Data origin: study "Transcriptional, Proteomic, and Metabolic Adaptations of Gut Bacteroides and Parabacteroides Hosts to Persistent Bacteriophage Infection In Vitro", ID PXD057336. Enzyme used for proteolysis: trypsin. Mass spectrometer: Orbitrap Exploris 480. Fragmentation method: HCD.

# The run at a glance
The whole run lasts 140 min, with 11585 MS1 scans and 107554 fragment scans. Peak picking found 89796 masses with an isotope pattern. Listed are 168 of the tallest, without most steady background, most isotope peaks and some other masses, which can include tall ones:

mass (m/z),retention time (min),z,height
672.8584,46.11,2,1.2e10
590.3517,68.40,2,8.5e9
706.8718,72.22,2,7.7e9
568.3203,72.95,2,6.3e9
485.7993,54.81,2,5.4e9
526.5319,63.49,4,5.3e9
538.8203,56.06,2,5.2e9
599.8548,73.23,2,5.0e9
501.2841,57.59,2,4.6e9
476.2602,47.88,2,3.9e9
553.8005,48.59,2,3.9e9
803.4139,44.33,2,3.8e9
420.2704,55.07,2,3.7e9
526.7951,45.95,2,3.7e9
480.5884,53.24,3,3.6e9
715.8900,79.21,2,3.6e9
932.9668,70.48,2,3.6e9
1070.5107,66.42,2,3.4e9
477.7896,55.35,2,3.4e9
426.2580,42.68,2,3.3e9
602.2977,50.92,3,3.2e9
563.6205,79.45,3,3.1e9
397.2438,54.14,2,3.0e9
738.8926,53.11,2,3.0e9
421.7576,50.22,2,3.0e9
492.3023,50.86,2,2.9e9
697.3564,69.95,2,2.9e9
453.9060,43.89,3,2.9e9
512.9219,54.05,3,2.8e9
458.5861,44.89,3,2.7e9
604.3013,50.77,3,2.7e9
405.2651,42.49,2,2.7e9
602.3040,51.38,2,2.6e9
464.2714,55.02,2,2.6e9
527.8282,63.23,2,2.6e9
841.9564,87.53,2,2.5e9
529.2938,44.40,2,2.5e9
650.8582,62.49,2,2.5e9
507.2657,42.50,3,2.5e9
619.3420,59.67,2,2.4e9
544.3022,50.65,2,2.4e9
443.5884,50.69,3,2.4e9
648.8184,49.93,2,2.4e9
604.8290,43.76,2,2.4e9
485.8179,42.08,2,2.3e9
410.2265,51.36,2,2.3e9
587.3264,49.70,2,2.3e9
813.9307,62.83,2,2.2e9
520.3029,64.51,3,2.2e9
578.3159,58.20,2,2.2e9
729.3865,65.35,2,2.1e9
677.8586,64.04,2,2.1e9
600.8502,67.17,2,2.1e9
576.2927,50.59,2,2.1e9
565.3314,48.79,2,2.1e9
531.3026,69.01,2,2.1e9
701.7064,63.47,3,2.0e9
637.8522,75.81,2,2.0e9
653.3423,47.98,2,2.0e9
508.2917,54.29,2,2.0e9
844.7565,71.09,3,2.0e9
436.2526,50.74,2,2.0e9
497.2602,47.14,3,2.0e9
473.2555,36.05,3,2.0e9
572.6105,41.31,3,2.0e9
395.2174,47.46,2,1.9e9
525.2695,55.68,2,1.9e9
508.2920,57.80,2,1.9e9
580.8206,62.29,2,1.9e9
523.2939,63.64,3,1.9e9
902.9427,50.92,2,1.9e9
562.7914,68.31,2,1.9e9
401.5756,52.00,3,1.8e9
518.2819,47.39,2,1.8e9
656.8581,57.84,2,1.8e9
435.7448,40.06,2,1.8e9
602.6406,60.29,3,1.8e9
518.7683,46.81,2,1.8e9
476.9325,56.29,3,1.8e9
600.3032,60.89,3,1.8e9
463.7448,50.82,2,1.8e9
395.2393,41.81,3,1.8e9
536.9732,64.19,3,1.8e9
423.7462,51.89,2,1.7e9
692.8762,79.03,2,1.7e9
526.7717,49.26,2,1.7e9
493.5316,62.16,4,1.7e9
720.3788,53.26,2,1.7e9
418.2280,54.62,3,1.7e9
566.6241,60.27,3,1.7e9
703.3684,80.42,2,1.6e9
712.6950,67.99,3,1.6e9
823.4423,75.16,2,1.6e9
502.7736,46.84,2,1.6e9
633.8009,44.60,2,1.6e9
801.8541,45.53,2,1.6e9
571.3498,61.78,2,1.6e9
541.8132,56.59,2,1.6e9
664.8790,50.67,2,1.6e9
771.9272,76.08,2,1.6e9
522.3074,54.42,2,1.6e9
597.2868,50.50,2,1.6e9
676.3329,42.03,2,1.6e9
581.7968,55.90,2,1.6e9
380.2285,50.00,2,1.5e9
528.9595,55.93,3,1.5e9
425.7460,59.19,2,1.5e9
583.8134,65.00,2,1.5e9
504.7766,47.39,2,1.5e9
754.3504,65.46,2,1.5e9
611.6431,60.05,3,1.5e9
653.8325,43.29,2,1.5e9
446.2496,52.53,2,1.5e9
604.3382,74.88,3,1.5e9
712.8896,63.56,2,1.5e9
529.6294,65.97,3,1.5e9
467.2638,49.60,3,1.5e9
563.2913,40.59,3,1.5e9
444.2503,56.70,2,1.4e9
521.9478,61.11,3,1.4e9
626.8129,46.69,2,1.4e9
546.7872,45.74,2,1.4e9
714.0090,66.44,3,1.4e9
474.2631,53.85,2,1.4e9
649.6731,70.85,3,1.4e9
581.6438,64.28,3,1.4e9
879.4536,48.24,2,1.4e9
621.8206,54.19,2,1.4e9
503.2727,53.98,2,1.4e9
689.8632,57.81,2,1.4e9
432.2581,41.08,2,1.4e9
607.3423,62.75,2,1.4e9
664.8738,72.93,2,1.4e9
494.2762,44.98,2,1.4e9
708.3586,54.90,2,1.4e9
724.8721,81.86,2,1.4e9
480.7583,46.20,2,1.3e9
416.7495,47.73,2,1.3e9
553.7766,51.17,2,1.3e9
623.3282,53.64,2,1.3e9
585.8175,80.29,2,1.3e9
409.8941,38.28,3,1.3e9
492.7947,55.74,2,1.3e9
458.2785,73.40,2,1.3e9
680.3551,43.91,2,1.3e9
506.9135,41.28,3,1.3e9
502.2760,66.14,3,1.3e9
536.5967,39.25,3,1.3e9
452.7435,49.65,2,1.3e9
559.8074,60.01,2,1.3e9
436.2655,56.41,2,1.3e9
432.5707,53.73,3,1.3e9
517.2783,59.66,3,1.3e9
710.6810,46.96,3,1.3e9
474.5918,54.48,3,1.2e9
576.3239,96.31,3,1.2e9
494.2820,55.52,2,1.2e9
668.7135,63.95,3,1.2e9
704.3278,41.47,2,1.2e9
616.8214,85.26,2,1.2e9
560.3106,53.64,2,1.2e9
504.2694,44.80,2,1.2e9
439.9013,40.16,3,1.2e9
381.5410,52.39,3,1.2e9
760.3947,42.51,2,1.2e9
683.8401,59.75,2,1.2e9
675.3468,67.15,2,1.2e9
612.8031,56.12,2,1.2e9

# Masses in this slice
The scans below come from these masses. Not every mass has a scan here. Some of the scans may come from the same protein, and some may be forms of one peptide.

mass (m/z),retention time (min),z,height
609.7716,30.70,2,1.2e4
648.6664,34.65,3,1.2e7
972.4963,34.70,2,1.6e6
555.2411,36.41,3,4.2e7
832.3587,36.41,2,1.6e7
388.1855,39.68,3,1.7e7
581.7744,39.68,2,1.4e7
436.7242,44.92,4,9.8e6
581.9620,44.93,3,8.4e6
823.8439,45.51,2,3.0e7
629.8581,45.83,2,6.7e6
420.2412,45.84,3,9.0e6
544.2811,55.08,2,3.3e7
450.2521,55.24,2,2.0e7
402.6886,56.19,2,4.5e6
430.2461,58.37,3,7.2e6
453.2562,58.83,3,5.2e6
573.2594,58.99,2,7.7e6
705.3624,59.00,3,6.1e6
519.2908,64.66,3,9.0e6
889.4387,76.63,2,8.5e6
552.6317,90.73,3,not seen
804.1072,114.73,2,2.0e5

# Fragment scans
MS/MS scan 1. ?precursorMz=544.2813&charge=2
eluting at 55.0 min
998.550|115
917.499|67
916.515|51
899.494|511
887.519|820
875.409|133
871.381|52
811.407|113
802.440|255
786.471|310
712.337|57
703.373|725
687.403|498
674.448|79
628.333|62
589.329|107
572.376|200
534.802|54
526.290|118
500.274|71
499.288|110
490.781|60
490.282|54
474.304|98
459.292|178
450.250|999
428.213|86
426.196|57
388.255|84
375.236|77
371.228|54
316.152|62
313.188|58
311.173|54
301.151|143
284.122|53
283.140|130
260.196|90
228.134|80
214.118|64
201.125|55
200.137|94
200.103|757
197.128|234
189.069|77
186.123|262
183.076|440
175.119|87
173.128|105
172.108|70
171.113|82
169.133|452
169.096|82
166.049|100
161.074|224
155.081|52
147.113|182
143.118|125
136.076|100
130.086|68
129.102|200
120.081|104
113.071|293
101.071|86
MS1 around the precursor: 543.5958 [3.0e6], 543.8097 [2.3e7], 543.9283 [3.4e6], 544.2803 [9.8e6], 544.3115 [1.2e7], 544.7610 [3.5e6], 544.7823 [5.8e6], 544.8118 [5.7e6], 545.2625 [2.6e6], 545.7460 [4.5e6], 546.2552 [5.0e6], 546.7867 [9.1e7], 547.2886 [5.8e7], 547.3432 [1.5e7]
Assigned peaks: 450.25 -> y8^2, 703.37 -> y6, 899.49 -> y8, 802.44 -> y7, 161.07 -> a2, 589.33 -> y5, 474.30 -> y4, 175.12 -> y1, 428.21 -> int(VNDV), 375.24 -> y3, 189.07 -> b2, 426.20 -> int(PVND), 311.17 -> int(PVN)
Sequences that fit:
* GMPVNDVISR, confident, 99%
Further peaks fit a co-eluting peptide: AQTVDLAQIK, charge 2, m/z 543.81; its peaks: 147.11 -> y1, 200.10 -> b2, 260.20 -> y2, 301.15 -> b3, 388.26 -> y3, 459.29 -> y4, 572.38 -> y5, 628.33 -> b6, 687.40 -> y6, 786.47 -> y7, 887.52 -> y8

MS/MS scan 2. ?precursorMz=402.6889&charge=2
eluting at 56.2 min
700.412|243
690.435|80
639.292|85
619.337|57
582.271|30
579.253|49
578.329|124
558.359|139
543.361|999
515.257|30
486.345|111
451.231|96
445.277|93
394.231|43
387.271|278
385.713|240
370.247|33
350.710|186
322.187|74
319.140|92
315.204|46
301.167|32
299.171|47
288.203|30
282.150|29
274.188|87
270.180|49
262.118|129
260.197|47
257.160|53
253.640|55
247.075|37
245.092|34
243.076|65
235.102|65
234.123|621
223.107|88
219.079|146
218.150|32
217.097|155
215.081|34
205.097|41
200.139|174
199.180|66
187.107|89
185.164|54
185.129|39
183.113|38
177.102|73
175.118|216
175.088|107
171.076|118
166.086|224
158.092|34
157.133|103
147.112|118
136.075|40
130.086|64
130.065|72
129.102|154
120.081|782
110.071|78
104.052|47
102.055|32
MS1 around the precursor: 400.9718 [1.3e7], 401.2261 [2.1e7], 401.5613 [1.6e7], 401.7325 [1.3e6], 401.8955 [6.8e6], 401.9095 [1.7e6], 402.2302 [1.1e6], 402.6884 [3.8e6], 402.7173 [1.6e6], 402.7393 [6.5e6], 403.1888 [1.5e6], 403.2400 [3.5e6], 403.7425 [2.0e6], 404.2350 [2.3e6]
Assigned peaks: 120.08 -> Imm-F, 166.09 -> y1, 157.13 -> a2, 451.23 -> b4, 223.11 -> y2, 639.29 -> b6, 110.07 -> Imm-H, 322.19 -> b3, 104.05 -> Imm-M, 205.10 -> y2-18, 185.13 -> b2, 102.06 -> Imm-E, 582.27 -> b5
Sequences that fit:
* ALHEMGF, confident, 99%
Further peaks fit a co-eluting peptide: NFGVIVR, charge 2, m/z 402.74; its peaks: 175.12 -> y1, 262.12 -> b2, 274.19 -> y2, 319.14 -> b3, 387.27 -> y3, 543.36 -> y5, 690.44 -> y6

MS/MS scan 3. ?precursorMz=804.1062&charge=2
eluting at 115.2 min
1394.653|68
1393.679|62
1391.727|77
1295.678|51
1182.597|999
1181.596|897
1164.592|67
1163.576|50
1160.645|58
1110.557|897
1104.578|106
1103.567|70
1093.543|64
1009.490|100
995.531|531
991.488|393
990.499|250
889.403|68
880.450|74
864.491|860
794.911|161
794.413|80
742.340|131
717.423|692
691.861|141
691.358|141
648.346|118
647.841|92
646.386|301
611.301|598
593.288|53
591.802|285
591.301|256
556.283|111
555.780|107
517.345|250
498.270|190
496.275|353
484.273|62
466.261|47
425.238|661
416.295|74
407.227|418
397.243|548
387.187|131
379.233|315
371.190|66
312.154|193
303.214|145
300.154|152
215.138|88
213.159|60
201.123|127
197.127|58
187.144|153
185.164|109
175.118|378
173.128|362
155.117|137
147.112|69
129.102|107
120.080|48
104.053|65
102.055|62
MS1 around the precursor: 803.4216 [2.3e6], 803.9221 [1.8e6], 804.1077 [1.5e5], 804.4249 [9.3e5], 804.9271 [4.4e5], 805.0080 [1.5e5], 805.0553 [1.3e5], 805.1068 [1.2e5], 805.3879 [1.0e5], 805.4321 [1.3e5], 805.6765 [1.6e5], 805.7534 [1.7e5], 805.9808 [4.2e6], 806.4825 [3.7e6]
Assigned peaks: no ion series assigned
Sequences that fit: not identified

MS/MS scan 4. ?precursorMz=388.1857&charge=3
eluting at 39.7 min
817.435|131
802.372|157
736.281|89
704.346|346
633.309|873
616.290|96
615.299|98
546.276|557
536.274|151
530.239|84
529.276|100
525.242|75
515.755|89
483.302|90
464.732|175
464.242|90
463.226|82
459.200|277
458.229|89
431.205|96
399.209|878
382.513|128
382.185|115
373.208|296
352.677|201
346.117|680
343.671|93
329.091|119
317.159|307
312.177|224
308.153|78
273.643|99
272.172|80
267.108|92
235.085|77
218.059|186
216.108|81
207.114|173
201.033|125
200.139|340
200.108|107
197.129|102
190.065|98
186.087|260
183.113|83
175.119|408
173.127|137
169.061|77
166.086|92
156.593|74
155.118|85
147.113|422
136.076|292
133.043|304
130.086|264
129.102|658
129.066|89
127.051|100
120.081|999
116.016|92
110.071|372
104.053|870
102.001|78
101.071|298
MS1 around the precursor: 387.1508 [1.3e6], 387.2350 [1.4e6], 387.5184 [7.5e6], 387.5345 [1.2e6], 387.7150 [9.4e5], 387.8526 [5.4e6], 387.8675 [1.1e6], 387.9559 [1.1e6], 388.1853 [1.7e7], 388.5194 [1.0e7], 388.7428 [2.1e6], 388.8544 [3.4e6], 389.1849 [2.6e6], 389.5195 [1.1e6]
Assigned peaks: 120.08 -> Imm-F, 399.21 -> y3, 633.31 -> y5, 346.12 -> b3, 546.28 -> y4, 175.12 -> y1, 110.07 -> Imm-H, 704.35 -> y6, 317.16 -> y5^2, 133.04 -> a1, 101.07 -> Imm-Q, 459.20 -> b4, 186.09 -> int(GQ), 312.18 -> y2, 352.68 -> y6^2, 218.06 -> b2, 464.73 -> y8-17^2, 817.44 -> y7, 382.51 -> prec-17^3, 329.09 -> b3-17, 382.19 -> prec-18^3, 200.11 -> y3^2, 273.64 -> y4^2, 615.30 -> y5-18, 190.07 -> a2, 431.21 -> a4, 343.67 -> y6-18^2, 464.24 -> y8-18^2, 530.24 -> b5, 308.15 -> y5-18^2, 156.59 -> y2^2
Sequences that fit:
* C(cam)GQLASFSHR, confident, 99%

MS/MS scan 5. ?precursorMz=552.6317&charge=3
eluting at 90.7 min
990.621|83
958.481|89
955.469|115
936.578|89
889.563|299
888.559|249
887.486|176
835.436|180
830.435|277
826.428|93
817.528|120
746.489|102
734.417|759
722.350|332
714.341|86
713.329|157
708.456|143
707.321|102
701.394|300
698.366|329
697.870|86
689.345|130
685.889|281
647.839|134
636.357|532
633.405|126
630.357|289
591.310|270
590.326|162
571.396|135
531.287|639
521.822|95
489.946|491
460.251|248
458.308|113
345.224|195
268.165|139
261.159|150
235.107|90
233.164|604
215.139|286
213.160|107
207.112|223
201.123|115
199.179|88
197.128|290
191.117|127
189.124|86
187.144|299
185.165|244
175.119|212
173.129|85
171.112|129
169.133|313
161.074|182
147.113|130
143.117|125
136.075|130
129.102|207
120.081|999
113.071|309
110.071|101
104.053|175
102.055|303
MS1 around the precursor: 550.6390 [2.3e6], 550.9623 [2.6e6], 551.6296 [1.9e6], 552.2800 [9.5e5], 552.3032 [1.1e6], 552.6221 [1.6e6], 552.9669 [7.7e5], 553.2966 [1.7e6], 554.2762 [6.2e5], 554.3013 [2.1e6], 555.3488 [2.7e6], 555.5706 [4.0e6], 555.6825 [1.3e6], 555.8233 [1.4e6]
Assigned peaks: 734.42 -> y13^2, 636.36 -> y11^2, 489.95 -> y13^3, 102.06 -> Imm-E, 685.89 -> y12^2, 175.12 -> y1, 345.22 -> y3, 161.07 -> a2, 104.05 -> Imm-M, 713.33 -> b7, 521.82 -> y9^2
Sequences that fit:
* GMPVNDVISRLEGIR, confident, 99%
Further peaks fit a co-eluting peptide: VIGQDEAIEAVADAVR, charge 3, m/z 552.62; its peaks: 213.16 -> b2, 460.25 -> y4, 531.29 -> y5, 630.36 -> y6, 701.39 -> y7, 826.43 -> b8, 830.44 -> y8, 955.47 -> b9

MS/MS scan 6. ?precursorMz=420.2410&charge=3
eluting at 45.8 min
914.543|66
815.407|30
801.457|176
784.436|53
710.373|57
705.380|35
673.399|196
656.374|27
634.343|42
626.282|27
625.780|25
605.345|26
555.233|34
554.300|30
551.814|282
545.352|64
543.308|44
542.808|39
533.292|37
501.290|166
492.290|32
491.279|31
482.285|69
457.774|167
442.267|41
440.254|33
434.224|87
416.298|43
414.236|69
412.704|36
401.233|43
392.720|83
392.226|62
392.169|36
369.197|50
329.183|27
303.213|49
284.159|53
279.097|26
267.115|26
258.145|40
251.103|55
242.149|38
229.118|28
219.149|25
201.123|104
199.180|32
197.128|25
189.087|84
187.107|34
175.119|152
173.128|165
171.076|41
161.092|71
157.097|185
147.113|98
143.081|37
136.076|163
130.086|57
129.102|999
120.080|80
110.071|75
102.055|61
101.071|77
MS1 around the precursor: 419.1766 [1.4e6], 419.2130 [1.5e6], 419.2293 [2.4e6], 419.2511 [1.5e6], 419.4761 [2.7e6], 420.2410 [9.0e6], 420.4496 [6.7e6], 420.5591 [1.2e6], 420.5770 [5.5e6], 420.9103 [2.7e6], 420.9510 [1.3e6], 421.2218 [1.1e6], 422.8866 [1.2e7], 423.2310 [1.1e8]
Assigned peaks: 129.10 -> a2, 551.81 -> y9^2, 673.40 -> y5, 157.10 -> b2, 801.46 -> y6, 457.77 -> y7^2, 501.29 -> y8^2, 173.13 -> int(VT-28), 175.12 -> y1, 201.12 -> int(VT), 189.09 -> int(TS), 392.72 -> y6-17^2, 101.07 -> Imm-Q, 161.09 -> int(TS-28), 414.24 -> prec-18^3, 914.54 -> y7, 392.23 -> y6-18^2, 102.06 -> Imm-E, 784.44 -> y6-17, 303.21 -> y2, 543.31 -> b10^2 M+1, 416.30 -> y3, 401.23 -> y6^2, 171.08 -> int(TS-18), 258.15 -> b3, 542.81 -> b10^2, 242.15 -> int(LQ), 440.25 -> b5-18, 492.29 -> y8-18^2, 656.37 -> y5-17, 329.18 -> int(SLQ)
Sequences that fit:
* GVTSLQQELKR, confident, 99%

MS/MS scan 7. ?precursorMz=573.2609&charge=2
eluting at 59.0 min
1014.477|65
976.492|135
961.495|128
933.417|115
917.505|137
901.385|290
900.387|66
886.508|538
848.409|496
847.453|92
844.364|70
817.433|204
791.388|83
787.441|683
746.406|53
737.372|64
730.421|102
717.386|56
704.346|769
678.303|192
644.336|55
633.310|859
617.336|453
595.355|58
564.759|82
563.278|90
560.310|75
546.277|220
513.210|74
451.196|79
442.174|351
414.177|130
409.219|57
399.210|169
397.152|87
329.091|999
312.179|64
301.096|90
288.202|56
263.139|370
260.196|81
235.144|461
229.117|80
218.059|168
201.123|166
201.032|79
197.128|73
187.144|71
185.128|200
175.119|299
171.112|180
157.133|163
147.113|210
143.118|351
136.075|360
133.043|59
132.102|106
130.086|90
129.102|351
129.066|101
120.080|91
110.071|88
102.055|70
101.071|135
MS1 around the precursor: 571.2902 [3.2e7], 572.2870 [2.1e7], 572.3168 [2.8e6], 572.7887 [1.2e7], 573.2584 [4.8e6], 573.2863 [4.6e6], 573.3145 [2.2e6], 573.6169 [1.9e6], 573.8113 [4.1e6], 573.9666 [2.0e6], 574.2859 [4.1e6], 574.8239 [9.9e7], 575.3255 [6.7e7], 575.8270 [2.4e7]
Relative to scan 4, this peptide measures about 17.03 Da lighter. Recurring here: that scan's b2, y1, y2, y3, y4, y5, y6 and y7. Moved by the same mass: scan 4's b3 to 329.09, b4 to 442.17, b5 to 513.21.
Assigned peaks: 329.09 -> b3, 633.31 -> y5, 704.35 -> y6, 442.17 -> b4, 175.12 -> y1, 546.28 -> y4, 817.43 -> y7, 399.21 -> y3, 218.06 -> b2, 414.18 -> a4, 120.08 -> Imm-F, 301.10 -> a3, 110.07 -> Imm-H, 513.21 -> b5, 312.18 -> y2, 133.04 -> a1, 409.22 -> y7^2
Sequences that fit:
* C(cam)GQ(-nh3)LASFSHR, likely, 75%
* anything else, unlikely, 25%

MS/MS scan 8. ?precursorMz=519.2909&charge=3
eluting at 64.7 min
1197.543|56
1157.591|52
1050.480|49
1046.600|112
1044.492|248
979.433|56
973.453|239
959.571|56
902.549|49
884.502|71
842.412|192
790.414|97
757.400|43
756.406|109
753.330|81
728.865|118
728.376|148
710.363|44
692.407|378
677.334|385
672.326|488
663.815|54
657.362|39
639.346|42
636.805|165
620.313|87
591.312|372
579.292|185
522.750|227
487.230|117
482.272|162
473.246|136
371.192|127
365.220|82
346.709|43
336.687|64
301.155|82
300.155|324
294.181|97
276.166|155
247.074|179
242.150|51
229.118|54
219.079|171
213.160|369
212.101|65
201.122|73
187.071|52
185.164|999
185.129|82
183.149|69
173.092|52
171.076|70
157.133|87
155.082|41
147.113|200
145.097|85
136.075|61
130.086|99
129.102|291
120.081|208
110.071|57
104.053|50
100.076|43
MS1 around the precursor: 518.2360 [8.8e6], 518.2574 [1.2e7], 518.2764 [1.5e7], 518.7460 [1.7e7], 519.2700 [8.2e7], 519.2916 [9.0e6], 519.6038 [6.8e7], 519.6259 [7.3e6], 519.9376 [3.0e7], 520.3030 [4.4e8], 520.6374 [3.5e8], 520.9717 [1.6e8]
Assigned peaks: 120.08 -> Imm-F, 482.27 -> b8-18^2, 276.17 -> y2, 756.41 -> b6, 884.50 -> b7, 336.69 -> y6^2
Sequences that fit:
* (pyro)-QRVEIFKPAIDTR, possible, 45%
* ATLTVNGQPLQTNAK, unlikely, 5%
* anything else, possible, 50%
The fragments do not clearly separate these candidates.
Further peaks fit a co-eluting peptide: VLADLAMNHPEAFK, charge 3, m/z 519.27; its peaks: 147.11 -> y1, 213.16 -> b2, 294.18 -> y2, 365.22 -> y3, 591.31 -> y5, 728.38 -> y6, 842.41 -> y7, 973.45 -> y8, 1044.49 -> y9

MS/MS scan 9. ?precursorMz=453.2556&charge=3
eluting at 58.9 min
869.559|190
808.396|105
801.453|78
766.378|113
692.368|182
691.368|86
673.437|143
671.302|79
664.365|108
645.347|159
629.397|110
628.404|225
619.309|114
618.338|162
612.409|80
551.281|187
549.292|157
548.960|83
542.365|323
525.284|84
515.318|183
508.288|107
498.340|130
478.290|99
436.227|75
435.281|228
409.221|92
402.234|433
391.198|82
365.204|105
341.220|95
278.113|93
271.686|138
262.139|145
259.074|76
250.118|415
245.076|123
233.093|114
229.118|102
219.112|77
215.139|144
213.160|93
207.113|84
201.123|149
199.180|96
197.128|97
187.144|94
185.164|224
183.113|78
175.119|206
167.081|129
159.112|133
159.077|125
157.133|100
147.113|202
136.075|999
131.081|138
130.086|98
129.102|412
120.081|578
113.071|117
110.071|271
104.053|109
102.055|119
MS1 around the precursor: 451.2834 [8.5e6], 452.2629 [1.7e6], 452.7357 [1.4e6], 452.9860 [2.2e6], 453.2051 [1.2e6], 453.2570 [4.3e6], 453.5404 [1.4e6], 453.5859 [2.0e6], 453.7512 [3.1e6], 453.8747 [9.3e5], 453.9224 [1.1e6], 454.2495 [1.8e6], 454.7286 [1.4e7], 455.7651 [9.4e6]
Assigned peaks: 435.28 -> y8^2, 175.12 -> y1, 869.56 -> y8, 201.12 -> a2, 673.44 -> y6, 102.06 -> Imm-E, 104.05 -> Imm-M, 229.12 -> b2
Sequences that fit:
* IDEMPVAIVSKR, probable, 90%

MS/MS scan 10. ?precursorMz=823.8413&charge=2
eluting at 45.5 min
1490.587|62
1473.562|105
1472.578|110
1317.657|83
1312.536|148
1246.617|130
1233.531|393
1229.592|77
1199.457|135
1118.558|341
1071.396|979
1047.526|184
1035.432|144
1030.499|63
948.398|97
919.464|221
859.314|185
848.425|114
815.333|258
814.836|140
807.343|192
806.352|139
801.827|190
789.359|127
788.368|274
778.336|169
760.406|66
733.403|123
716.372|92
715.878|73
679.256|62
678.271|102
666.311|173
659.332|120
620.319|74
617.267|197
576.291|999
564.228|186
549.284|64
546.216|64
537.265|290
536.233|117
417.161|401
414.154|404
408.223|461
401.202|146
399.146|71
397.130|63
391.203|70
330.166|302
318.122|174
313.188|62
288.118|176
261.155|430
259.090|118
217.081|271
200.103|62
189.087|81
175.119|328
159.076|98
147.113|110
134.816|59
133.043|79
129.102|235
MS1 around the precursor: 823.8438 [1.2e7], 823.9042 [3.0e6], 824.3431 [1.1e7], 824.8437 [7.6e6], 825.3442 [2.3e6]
Assigned peaks: 576.29 -> y4, 1071.40 -> b10, 414.15 -> b4, 1233.53 -> y10, 175.12 -> y1, 788.37 -> y6, 815.33 -> prec-17^2, 617.27 -> y10^2, 859.31 -> b8, 318.12 -> y2-17, 1312.54 -> b12, 1035.43 -> y8, 814.84 -> prec-18^2, 1199.46 -> b11, 1472.58 -> b13, 948.40 -> y7, 189.09 -> int(TS), 133.04 -> Imm-C(cam), 397.13 -> b4-17
Sequences that fit:
* C(pyrocam)GGRPTSC(cam)PDQLC(cam)R, likely, 70%
* anything else, unlikely, 30%

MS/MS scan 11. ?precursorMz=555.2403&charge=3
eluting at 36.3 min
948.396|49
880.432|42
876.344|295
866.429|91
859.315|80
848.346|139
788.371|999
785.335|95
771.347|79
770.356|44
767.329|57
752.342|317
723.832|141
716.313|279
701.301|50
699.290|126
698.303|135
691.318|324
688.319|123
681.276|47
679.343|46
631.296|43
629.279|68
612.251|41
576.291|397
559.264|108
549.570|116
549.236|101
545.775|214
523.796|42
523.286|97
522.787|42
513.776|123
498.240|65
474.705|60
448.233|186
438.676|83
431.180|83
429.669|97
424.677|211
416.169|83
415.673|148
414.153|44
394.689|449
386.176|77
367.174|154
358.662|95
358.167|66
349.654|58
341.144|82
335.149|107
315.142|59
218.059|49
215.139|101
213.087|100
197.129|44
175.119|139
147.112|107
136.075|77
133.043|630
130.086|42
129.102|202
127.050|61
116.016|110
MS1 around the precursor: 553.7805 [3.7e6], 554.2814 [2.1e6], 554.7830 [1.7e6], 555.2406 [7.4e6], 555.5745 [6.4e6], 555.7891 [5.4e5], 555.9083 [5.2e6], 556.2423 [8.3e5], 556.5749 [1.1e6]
Assigned peaks: 788.37 -> y6, 133.04 -> a1, 394.69 -> y6^2, 576.29 -> y4, 691.32 -> y5, 752.34 -> y13^2, 876.34 -> b8, 716.31 -> b7, 448.23 -> y3, 723.83 -> y12^2, 175.12 -> y1, 848.35 -> a8, 698.30 -> b7-18, 699.29 -> b7-17, 688.32 -> a7, 549.57 -> prec-17^3, 559.26 -> y4-17, 335.15 -> y2, 549.24 -> prec-18^3, 213.09 -> int(PD), 429.67 -> b8-18^2, 358.66 -> b7^2, 438.68 -> b8^2, 431.18 -> b4, 341.14 -> int(PDQ), 859.32 -> b8-17, 771.35 -> y6-17, 386.18 -> y6-17^2, 629.28 -> b6, 474.71 -> y7^2, 315.14 -> b6^2, 349.65 -> b7-18^2, 948.40 -> y7, 218.06 -> b2, 770.36 -> y6-18, 414.15 -> b4-17, 612.25 -> b6-17
Sequences that fit:
* C(cam)GGRPTSC(cam)PDQLC(cam)R, confident, 99%

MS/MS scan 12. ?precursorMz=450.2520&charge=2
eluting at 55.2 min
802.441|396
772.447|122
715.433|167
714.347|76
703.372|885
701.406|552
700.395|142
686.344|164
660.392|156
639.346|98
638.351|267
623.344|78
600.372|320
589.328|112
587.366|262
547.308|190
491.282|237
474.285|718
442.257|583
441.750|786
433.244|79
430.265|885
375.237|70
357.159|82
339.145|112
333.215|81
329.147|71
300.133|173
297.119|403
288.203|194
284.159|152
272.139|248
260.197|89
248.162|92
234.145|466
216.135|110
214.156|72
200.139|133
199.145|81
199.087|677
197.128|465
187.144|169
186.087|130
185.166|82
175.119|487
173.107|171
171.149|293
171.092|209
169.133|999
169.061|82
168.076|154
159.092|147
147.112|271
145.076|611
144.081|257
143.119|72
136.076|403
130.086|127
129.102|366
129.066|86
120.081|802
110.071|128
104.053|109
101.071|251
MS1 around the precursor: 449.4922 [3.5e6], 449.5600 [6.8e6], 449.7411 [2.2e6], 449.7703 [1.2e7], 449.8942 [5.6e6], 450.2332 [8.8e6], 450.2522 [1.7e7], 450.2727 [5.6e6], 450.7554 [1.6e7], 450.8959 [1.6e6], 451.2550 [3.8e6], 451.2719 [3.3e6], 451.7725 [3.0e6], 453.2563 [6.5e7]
Relative to scan 1, this peptide measures about 188.06 Da lighter. Shared peaks include scan 1's y1, y3, y5, y6 and y7.
Assigned peaks: 169.13 -> a2, 703.37 -> y6, 175.12 -> y1, 197.13 -> b2, 802.44 -> y7, 638.35 -> b6, 686.34 -> y6-17, 589.33 -> y5, 329.15 -> int(VND), 375.24 -> y3
Sequences that fit:
* PVNDVISR, confident, 99%

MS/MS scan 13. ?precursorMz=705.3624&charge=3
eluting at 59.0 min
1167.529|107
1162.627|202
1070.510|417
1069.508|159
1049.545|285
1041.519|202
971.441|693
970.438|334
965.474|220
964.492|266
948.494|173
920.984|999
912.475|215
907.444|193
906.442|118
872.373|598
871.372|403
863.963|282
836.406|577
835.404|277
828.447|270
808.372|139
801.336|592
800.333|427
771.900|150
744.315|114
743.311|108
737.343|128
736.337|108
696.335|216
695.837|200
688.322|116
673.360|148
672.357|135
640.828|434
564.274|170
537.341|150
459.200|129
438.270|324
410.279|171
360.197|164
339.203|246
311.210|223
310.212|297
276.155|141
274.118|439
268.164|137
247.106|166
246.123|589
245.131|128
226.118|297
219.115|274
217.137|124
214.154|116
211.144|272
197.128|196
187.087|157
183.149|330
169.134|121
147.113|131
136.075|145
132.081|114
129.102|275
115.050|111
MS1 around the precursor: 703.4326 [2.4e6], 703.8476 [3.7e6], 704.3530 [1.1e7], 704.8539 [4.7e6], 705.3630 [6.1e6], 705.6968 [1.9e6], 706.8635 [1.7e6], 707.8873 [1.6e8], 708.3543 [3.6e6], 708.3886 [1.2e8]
Assigned peaks: 920.98 -> y16^2, 246.12 -> a2, 274.12 -> b2, 863.96 -> y15^2, 129.10 -> y1-18, 828.45 -> y14^2, 187.09 -> y3-18^2, 771.90 -> y13^2, 276.16 -> y2, 672.36 -> y6, 147.11 -> y1, 459.20 -> b4
Sequences that fit:
* SWNALDEQLKKEPIADEK, probable, 90%
Further peaks fit a co-eluting peptide: GAPIVVAGGYGM(ox)GSR, charge 2, m/z 704.35; its peaks: 226.12 -> b3, 339.20 -> b4, 438.27 -> b5, 537.34 -> b6, 743.31 -> y7, 800.33 -> y8, 871.37 -> y9, 970.44 -> y10, 1069.51 -> y11

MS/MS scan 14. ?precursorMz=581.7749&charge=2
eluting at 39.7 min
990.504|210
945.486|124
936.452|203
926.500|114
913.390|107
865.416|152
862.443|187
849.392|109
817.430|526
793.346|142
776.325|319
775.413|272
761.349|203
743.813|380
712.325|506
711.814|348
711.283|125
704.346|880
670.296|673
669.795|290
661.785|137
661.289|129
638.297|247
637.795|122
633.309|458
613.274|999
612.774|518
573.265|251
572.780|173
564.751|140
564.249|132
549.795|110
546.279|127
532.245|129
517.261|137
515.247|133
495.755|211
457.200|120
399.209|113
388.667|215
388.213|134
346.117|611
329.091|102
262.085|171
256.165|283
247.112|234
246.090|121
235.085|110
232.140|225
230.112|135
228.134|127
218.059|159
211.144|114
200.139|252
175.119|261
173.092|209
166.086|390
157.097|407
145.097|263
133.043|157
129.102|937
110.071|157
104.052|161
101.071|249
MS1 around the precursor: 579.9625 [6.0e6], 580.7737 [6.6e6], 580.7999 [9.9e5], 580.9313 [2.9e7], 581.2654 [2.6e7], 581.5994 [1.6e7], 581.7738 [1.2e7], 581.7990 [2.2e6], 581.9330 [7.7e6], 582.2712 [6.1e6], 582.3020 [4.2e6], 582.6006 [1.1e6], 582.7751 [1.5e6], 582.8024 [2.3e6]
Same neutral mass as scan 4, in a different charge state and at about the same time. Recurring here: that scan's b2, b3, y1, y3, y4, y5, y6 and y7.
Assigned peaks: 704.35 -> y6, 346.12 -> b3, 817.43 -> y7, 633.31 -> y5, 175.12 -> y1, 573.27 -> prec-17^2, 101.07 -> Imm-Q, 218.06 -> b2, 110.07 -> Imm-H, 133.04 -> a1, 546.28 -> y4, 945.49 -> y8, 399.21 -> y3, 329.09 -> b3-17
Sequences that fit:
* C(cam)GQLASFSHR, confident, 99%

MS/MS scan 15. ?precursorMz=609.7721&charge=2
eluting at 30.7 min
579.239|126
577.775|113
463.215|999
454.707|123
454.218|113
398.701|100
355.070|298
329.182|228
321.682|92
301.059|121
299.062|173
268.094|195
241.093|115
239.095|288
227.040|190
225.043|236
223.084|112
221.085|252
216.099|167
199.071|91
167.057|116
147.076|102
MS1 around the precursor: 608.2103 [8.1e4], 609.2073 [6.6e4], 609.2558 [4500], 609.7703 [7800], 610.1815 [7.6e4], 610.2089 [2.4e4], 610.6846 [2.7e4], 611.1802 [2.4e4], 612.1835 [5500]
Assigned peaks: no ion series assigned
Sequences that fit: no peptide assigned

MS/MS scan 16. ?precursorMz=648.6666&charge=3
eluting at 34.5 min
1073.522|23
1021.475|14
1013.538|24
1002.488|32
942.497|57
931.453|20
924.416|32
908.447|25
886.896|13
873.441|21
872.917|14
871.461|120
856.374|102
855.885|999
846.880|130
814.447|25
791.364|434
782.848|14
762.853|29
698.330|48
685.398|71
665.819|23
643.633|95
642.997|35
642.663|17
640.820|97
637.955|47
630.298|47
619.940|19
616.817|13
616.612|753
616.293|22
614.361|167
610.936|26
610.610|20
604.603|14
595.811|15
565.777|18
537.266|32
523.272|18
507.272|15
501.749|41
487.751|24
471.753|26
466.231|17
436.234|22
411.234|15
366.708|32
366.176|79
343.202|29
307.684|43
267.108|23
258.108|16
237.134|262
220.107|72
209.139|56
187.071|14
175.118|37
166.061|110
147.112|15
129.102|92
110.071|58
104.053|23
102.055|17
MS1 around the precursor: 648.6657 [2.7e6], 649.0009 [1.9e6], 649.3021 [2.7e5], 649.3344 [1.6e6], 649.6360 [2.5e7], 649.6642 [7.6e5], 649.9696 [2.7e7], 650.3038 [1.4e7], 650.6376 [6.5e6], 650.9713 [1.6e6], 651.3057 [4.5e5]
Assigned peaks: 129.10 -> y1-18, 110.07 -> Imm-H, 630.30 -> b12^2, 643.00 -> prec-18^3 M+1, 537.27 -> b10^2, 908.45 -> y16^2, 665.82 -> b13^2, 1073.52 -> b10, 104.05 -> Imm-M, 436.23 -> y8^2, 102.06 -> Imm-E, 642.66 -> prec-18^3, 258.11 -> b3, 147.11 -> y1
Sequences that fit:
* AGEKEVQM(ox)AIDAAMKAHK, probable, 90%

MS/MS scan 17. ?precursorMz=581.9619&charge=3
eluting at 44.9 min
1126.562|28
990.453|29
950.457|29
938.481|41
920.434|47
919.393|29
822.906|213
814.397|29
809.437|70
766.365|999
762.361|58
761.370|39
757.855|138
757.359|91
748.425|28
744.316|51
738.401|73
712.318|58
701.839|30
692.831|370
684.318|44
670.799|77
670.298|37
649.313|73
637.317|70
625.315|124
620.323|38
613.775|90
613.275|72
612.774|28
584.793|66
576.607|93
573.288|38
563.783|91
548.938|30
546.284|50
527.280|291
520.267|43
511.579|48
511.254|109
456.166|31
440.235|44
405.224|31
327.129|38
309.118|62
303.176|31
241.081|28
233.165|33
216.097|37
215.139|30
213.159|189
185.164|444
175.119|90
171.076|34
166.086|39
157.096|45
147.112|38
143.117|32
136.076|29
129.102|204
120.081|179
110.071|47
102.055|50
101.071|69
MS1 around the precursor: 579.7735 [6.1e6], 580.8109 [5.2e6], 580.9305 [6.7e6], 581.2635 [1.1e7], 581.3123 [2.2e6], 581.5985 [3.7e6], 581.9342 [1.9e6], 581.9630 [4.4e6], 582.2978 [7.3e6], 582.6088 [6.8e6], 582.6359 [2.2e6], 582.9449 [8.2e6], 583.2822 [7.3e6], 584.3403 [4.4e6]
Assigned peaks: 766.37 -> y12^2, 185.16 -> a2, 692.83 -> y11^2, 527.28 -> y8^2, 822.91 -> y13^2, 213.16 -> b2, 120.08 -> Imm-F, 757.86 -> y12-17^2, 757.36 -> y12-18^2, 175.12 -> y1, 649.31 -> y10^2, 101.07 -> Imm-Q, 584.79 -> y9^2, 102.06 -> Imm-E, 110.07 -> Imm-H, 684.32 -> y11-17^2, 548.94 -> y13^3, 814.40 -> y13-17^2
Sequences that fit:
* VLFSEDHIQETNRR, confident, 99%
Further peaks fit a co-eluting peptide: QSQEFSTEALNAHQR, charge 3, m/z 582.61; its peaks: 216.10 -> b2, 303.18 -> y2, 440.24 -> y3, 625.32 -> y5, 738.40 -> y6, 809.44 -> y7, 938.48 -> y8, 1126.56 -> y10

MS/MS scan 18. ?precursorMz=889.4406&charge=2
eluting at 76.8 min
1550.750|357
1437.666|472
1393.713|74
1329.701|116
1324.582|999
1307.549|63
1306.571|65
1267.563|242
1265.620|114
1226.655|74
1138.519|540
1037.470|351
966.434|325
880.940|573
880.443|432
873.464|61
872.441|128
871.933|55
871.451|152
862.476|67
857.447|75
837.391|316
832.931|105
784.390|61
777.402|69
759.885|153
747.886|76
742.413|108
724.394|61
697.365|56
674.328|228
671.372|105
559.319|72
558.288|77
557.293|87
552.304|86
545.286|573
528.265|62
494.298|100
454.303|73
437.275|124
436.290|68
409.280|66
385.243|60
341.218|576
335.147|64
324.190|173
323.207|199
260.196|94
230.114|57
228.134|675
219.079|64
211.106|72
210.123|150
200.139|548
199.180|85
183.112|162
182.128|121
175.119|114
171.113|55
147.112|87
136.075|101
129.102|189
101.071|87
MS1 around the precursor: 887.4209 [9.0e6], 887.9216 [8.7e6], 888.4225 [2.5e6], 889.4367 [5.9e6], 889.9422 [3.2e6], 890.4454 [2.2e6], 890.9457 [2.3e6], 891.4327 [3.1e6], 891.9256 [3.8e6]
Assigned peaks: 1324.58 -> y11, 228.13 -> b2, 341.22 -> b3, 545.29 -> y4, 880.94 -> prec-18^2 M+1, 200.14 -> a2, 1138.52 -> y9, 1437.67 -> y12, 880.44 -> prec-18^2, 1550.75 -> y13, 1037.47 -> y8, 966.43 -> y7, 837.39 -> y6, 1267.56 -> y10, 674.33 -> y5, 323.21 -> b3-18, 324.19 -> b3-17, 210.12 -> b2-18, 437.28 -> b4-17, 175.12 -> y1, 136.08 -> Imm-Y, 494.30 -> b5-17, 101.07 -> a1, 454.30 -> b4, 211.11 -> b2-17, 436.29 -> b4-18, 1306.57 -> y11-18, 335.15 -> y2, 1307.55 -> y11-17, 171.11 -> int(LG)
Sequences that fit:
* QVLLGETAEYEPLC(cam)R, confident, 99%

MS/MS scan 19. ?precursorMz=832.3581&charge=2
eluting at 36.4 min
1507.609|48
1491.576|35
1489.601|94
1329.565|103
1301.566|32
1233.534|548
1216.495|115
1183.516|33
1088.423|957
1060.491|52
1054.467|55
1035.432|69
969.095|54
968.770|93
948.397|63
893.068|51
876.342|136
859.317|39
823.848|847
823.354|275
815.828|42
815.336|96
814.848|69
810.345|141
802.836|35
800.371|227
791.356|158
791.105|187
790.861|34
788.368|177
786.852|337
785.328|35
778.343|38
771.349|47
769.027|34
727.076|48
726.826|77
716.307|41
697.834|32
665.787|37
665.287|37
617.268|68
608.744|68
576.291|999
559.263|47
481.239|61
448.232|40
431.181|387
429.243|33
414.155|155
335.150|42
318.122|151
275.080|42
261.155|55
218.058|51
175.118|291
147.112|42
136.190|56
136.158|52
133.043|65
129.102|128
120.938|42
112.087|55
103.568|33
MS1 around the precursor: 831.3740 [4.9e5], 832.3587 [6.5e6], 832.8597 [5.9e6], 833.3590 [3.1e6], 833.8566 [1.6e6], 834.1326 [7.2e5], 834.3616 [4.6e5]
The same neutral mass as scan 11, at another charge and at about the same time. The peaks in common include that scan's b7, b8, y1, y2, y3, y4, y6 and y7.
Assigned peaks: 576.29 -> y4, 1088.42 -> b10, 823.85 -> prec-17^2, 1233.53 -> y10, 431.18 -> b4, 175.12 -> y1, 823.35 -> prec-18^2, 788.37 -> y6, 414.16 -> b4-17, 318.12 -> y2-17, 876.34 -> b8, 1329.57 -> b12, 1489.60 -> b13, 1035.43 -> y8, 608.74 -> b11^2, 617.27 -> y10^2, 133.04 -> a1, 948.40 -> y7, 112.09 -> Imm-R-17, 218.06 -> b2, 771.35 -> y6-17, 559.26 -> y4-17, 275.08 -> b3, 335.15 -> y2, 716.31 -> b7, 448.23 -> y3, 859.32 -> b8-17, 665.79 -> b12^2 M+1, 665.29 -> b12^2, 1301.57 -> a12
Sequences that fit:
* C(cam)GGRPTSC(cam)PDQLC(cam)R, confident, 99%

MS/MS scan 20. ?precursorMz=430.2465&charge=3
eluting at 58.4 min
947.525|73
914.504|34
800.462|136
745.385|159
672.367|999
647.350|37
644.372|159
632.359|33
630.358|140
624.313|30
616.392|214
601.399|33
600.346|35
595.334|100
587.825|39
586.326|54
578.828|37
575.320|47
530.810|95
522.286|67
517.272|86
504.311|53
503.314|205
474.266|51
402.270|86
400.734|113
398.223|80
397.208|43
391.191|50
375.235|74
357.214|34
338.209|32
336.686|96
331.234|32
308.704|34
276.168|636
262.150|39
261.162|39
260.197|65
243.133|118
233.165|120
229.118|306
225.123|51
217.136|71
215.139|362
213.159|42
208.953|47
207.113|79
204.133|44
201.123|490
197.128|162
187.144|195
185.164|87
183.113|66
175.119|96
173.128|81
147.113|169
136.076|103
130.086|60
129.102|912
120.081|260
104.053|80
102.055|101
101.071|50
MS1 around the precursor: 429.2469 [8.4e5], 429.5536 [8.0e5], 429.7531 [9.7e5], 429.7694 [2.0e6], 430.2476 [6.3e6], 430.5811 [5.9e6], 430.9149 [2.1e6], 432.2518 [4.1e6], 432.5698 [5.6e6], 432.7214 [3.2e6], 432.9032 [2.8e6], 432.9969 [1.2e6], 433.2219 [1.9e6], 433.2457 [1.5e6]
Assigned peaks: 672.37 -> y6, 276.17 -> y2, 201.12 -> a2, 215.14 -> int(EI-28), 229.12 -> b2, 120.08 -> Imm-F, 800.46 -> y7, 233.17 -> int(IF-28), 243.13 -> int(EI), 400.73 -> y7^2, 102.06 -> Imm-E, 595.33 -> y10^2, 336.69 -> y6^2, 175.12 -> y1, 530.81 -> y9^2, 947.53 -> y8, 586.33 -> y10-18^2, 225.12 -> int(EI-18), 474.27 -> y8^2, 391.19 -> y3, 575.32 -> y5, 397.21 -> int(PAID), 261.16 -> int(IF), 600.35 -> b5-17
Sequences that fit:
* VEIFKPAIDTR, confident, 99%

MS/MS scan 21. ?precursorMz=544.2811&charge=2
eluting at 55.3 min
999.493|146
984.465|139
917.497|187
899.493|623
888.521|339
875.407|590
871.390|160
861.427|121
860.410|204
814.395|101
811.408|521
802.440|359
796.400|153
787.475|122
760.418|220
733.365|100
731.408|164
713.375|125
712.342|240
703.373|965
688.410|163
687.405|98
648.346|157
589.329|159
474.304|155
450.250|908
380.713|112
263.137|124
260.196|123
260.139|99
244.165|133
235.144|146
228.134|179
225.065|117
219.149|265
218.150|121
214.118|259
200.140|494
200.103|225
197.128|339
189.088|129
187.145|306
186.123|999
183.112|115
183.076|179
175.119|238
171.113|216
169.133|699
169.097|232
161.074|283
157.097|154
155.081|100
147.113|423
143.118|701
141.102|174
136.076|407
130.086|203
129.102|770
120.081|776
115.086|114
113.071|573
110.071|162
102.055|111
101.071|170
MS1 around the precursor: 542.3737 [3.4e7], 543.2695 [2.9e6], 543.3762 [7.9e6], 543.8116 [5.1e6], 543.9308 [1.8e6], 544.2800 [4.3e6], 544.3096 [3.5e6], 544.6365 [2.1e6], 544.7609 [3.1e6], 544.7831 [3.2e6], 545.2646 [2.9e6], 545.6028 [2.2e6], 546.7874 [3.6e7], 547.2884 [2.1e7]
Same precursor as scan 1 and at about the same time. The peaks in common include that scan's y1, y4, y5, y6, y7, y8 and y8^2.
Assigned peaks: 703.37 -> y6, 450.25 -> y8^2, 899.49 -> y8, 802.44 -> y7, 161.07 -> a2, 175.12 -> y1, 589.33 -> y5, 474.30 -> y4
Sequences that fit:
* GMPVNDVISR, confident, 99%

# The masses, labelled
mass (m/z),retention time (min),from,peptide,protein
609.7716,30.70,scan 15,no label,-
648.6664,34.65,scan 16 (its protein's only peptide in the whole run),AGEKEVQM(ox)AIDAAMKAHK,pruA (rests on one peptide)
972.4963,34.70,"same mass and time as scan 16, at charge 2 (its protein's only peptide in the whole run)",AGEKEVQM(ox)AIDAAMKAHK,pruA (rests on one peptide)
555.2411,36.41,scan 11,C(cam)GGRPTSC(cam)PDQLC(cam)R,ribonucleoside-diphosphate reductase (A0A3E4IKU5)
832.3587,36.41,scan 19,C(cam)GGRPTSC(cam)PDQLC(cam)R,ribonucleoside-diphosphate reductase (A0A3E4IKU5)
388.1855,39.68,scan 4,C(cam)GQLASFSHR,tdk
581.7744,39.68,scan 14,C(cam)GQLASFSHR,tdk
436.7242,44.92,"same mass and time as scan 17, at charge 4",VLFSEDHIQETNRR,tdk
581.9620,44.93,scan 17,VLFSEDHIQETNRR,tdk
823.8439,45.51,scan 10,C(pyrocam)GGRPTSC(cam)PDQLC(cam)R (uncertain),"ribonucleoside-diphosphate reductase (A0A3E4IKU5), if the peptide is right"
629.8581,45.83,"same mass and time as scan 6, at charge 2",GVTSLQQELKR,lipB
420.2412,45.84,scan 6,GVTSLQQELKR,lipB
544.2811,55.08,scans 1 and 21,GMPVNDVISR,ribonucleoside-diphosphate reductase (A0A3E4IKU5)
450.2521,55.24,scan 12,PVNDVISR,ribonucleoside-diphosphate reductase (A0A3E4IKU5)
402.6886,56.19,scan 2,ALHEMGF,ribonucleoside-diphosphate reductase (A0A3E4IKU5)
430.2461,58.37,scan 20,VEIFKPAIDTR,tdk
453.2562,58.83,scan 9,IDEMPVAIVSKR,Uncharacterized protein (A0A139LSF2)
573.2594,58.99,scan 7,C(cam)GQ(-nh3)LASFSHR (uncertain),"tdk, if the peptide is right"
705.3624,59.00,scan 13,SWNALDEQLKKEPIADEK,Uncharacterized protein (A0A139LSF2)
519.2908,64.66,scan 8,(pyro)-QRVEIFKPAIDTR (only a guess),"tdk, if the peptide is right"
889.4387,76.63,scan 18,QVLLGETAEYEPLC(cam)R,tdk
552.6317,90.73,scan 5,GMPVNDVISRLEGIR,ribonucleoside-diphosphate reductase (A0A3E4IKU5)
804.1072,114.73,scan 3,no label,-

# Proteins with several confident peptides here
- Scans 1, 2, 5, 11, 12, 19 and 21: 5 peptides of ribonucleoside-diphosphate reductase (DWX27_00590, A0A3E4IKU5, Bacteroides intestinalis). These scans cover residues 46-81 of its 81 residues. Scan 10 may belong here too.
- Scans 4, 14, 17, 18 and 20: 4 peptides of Thymidine kinase (tdk, A0A412YFH0, Bacteroides intestinalis). These scans cover residues 2-15, 47-57, 155-164 and 171-185 of its 201 residues. Scans 7 and 8 may belong here too.
- Scans 9 and 13: 2 peptides of Uncharacterized protein (HMPREF2531_00879, A0A139LSF2, Bacteroides intestinalis). These scans cover residues 9-26 and 114-125 of its 208 residues.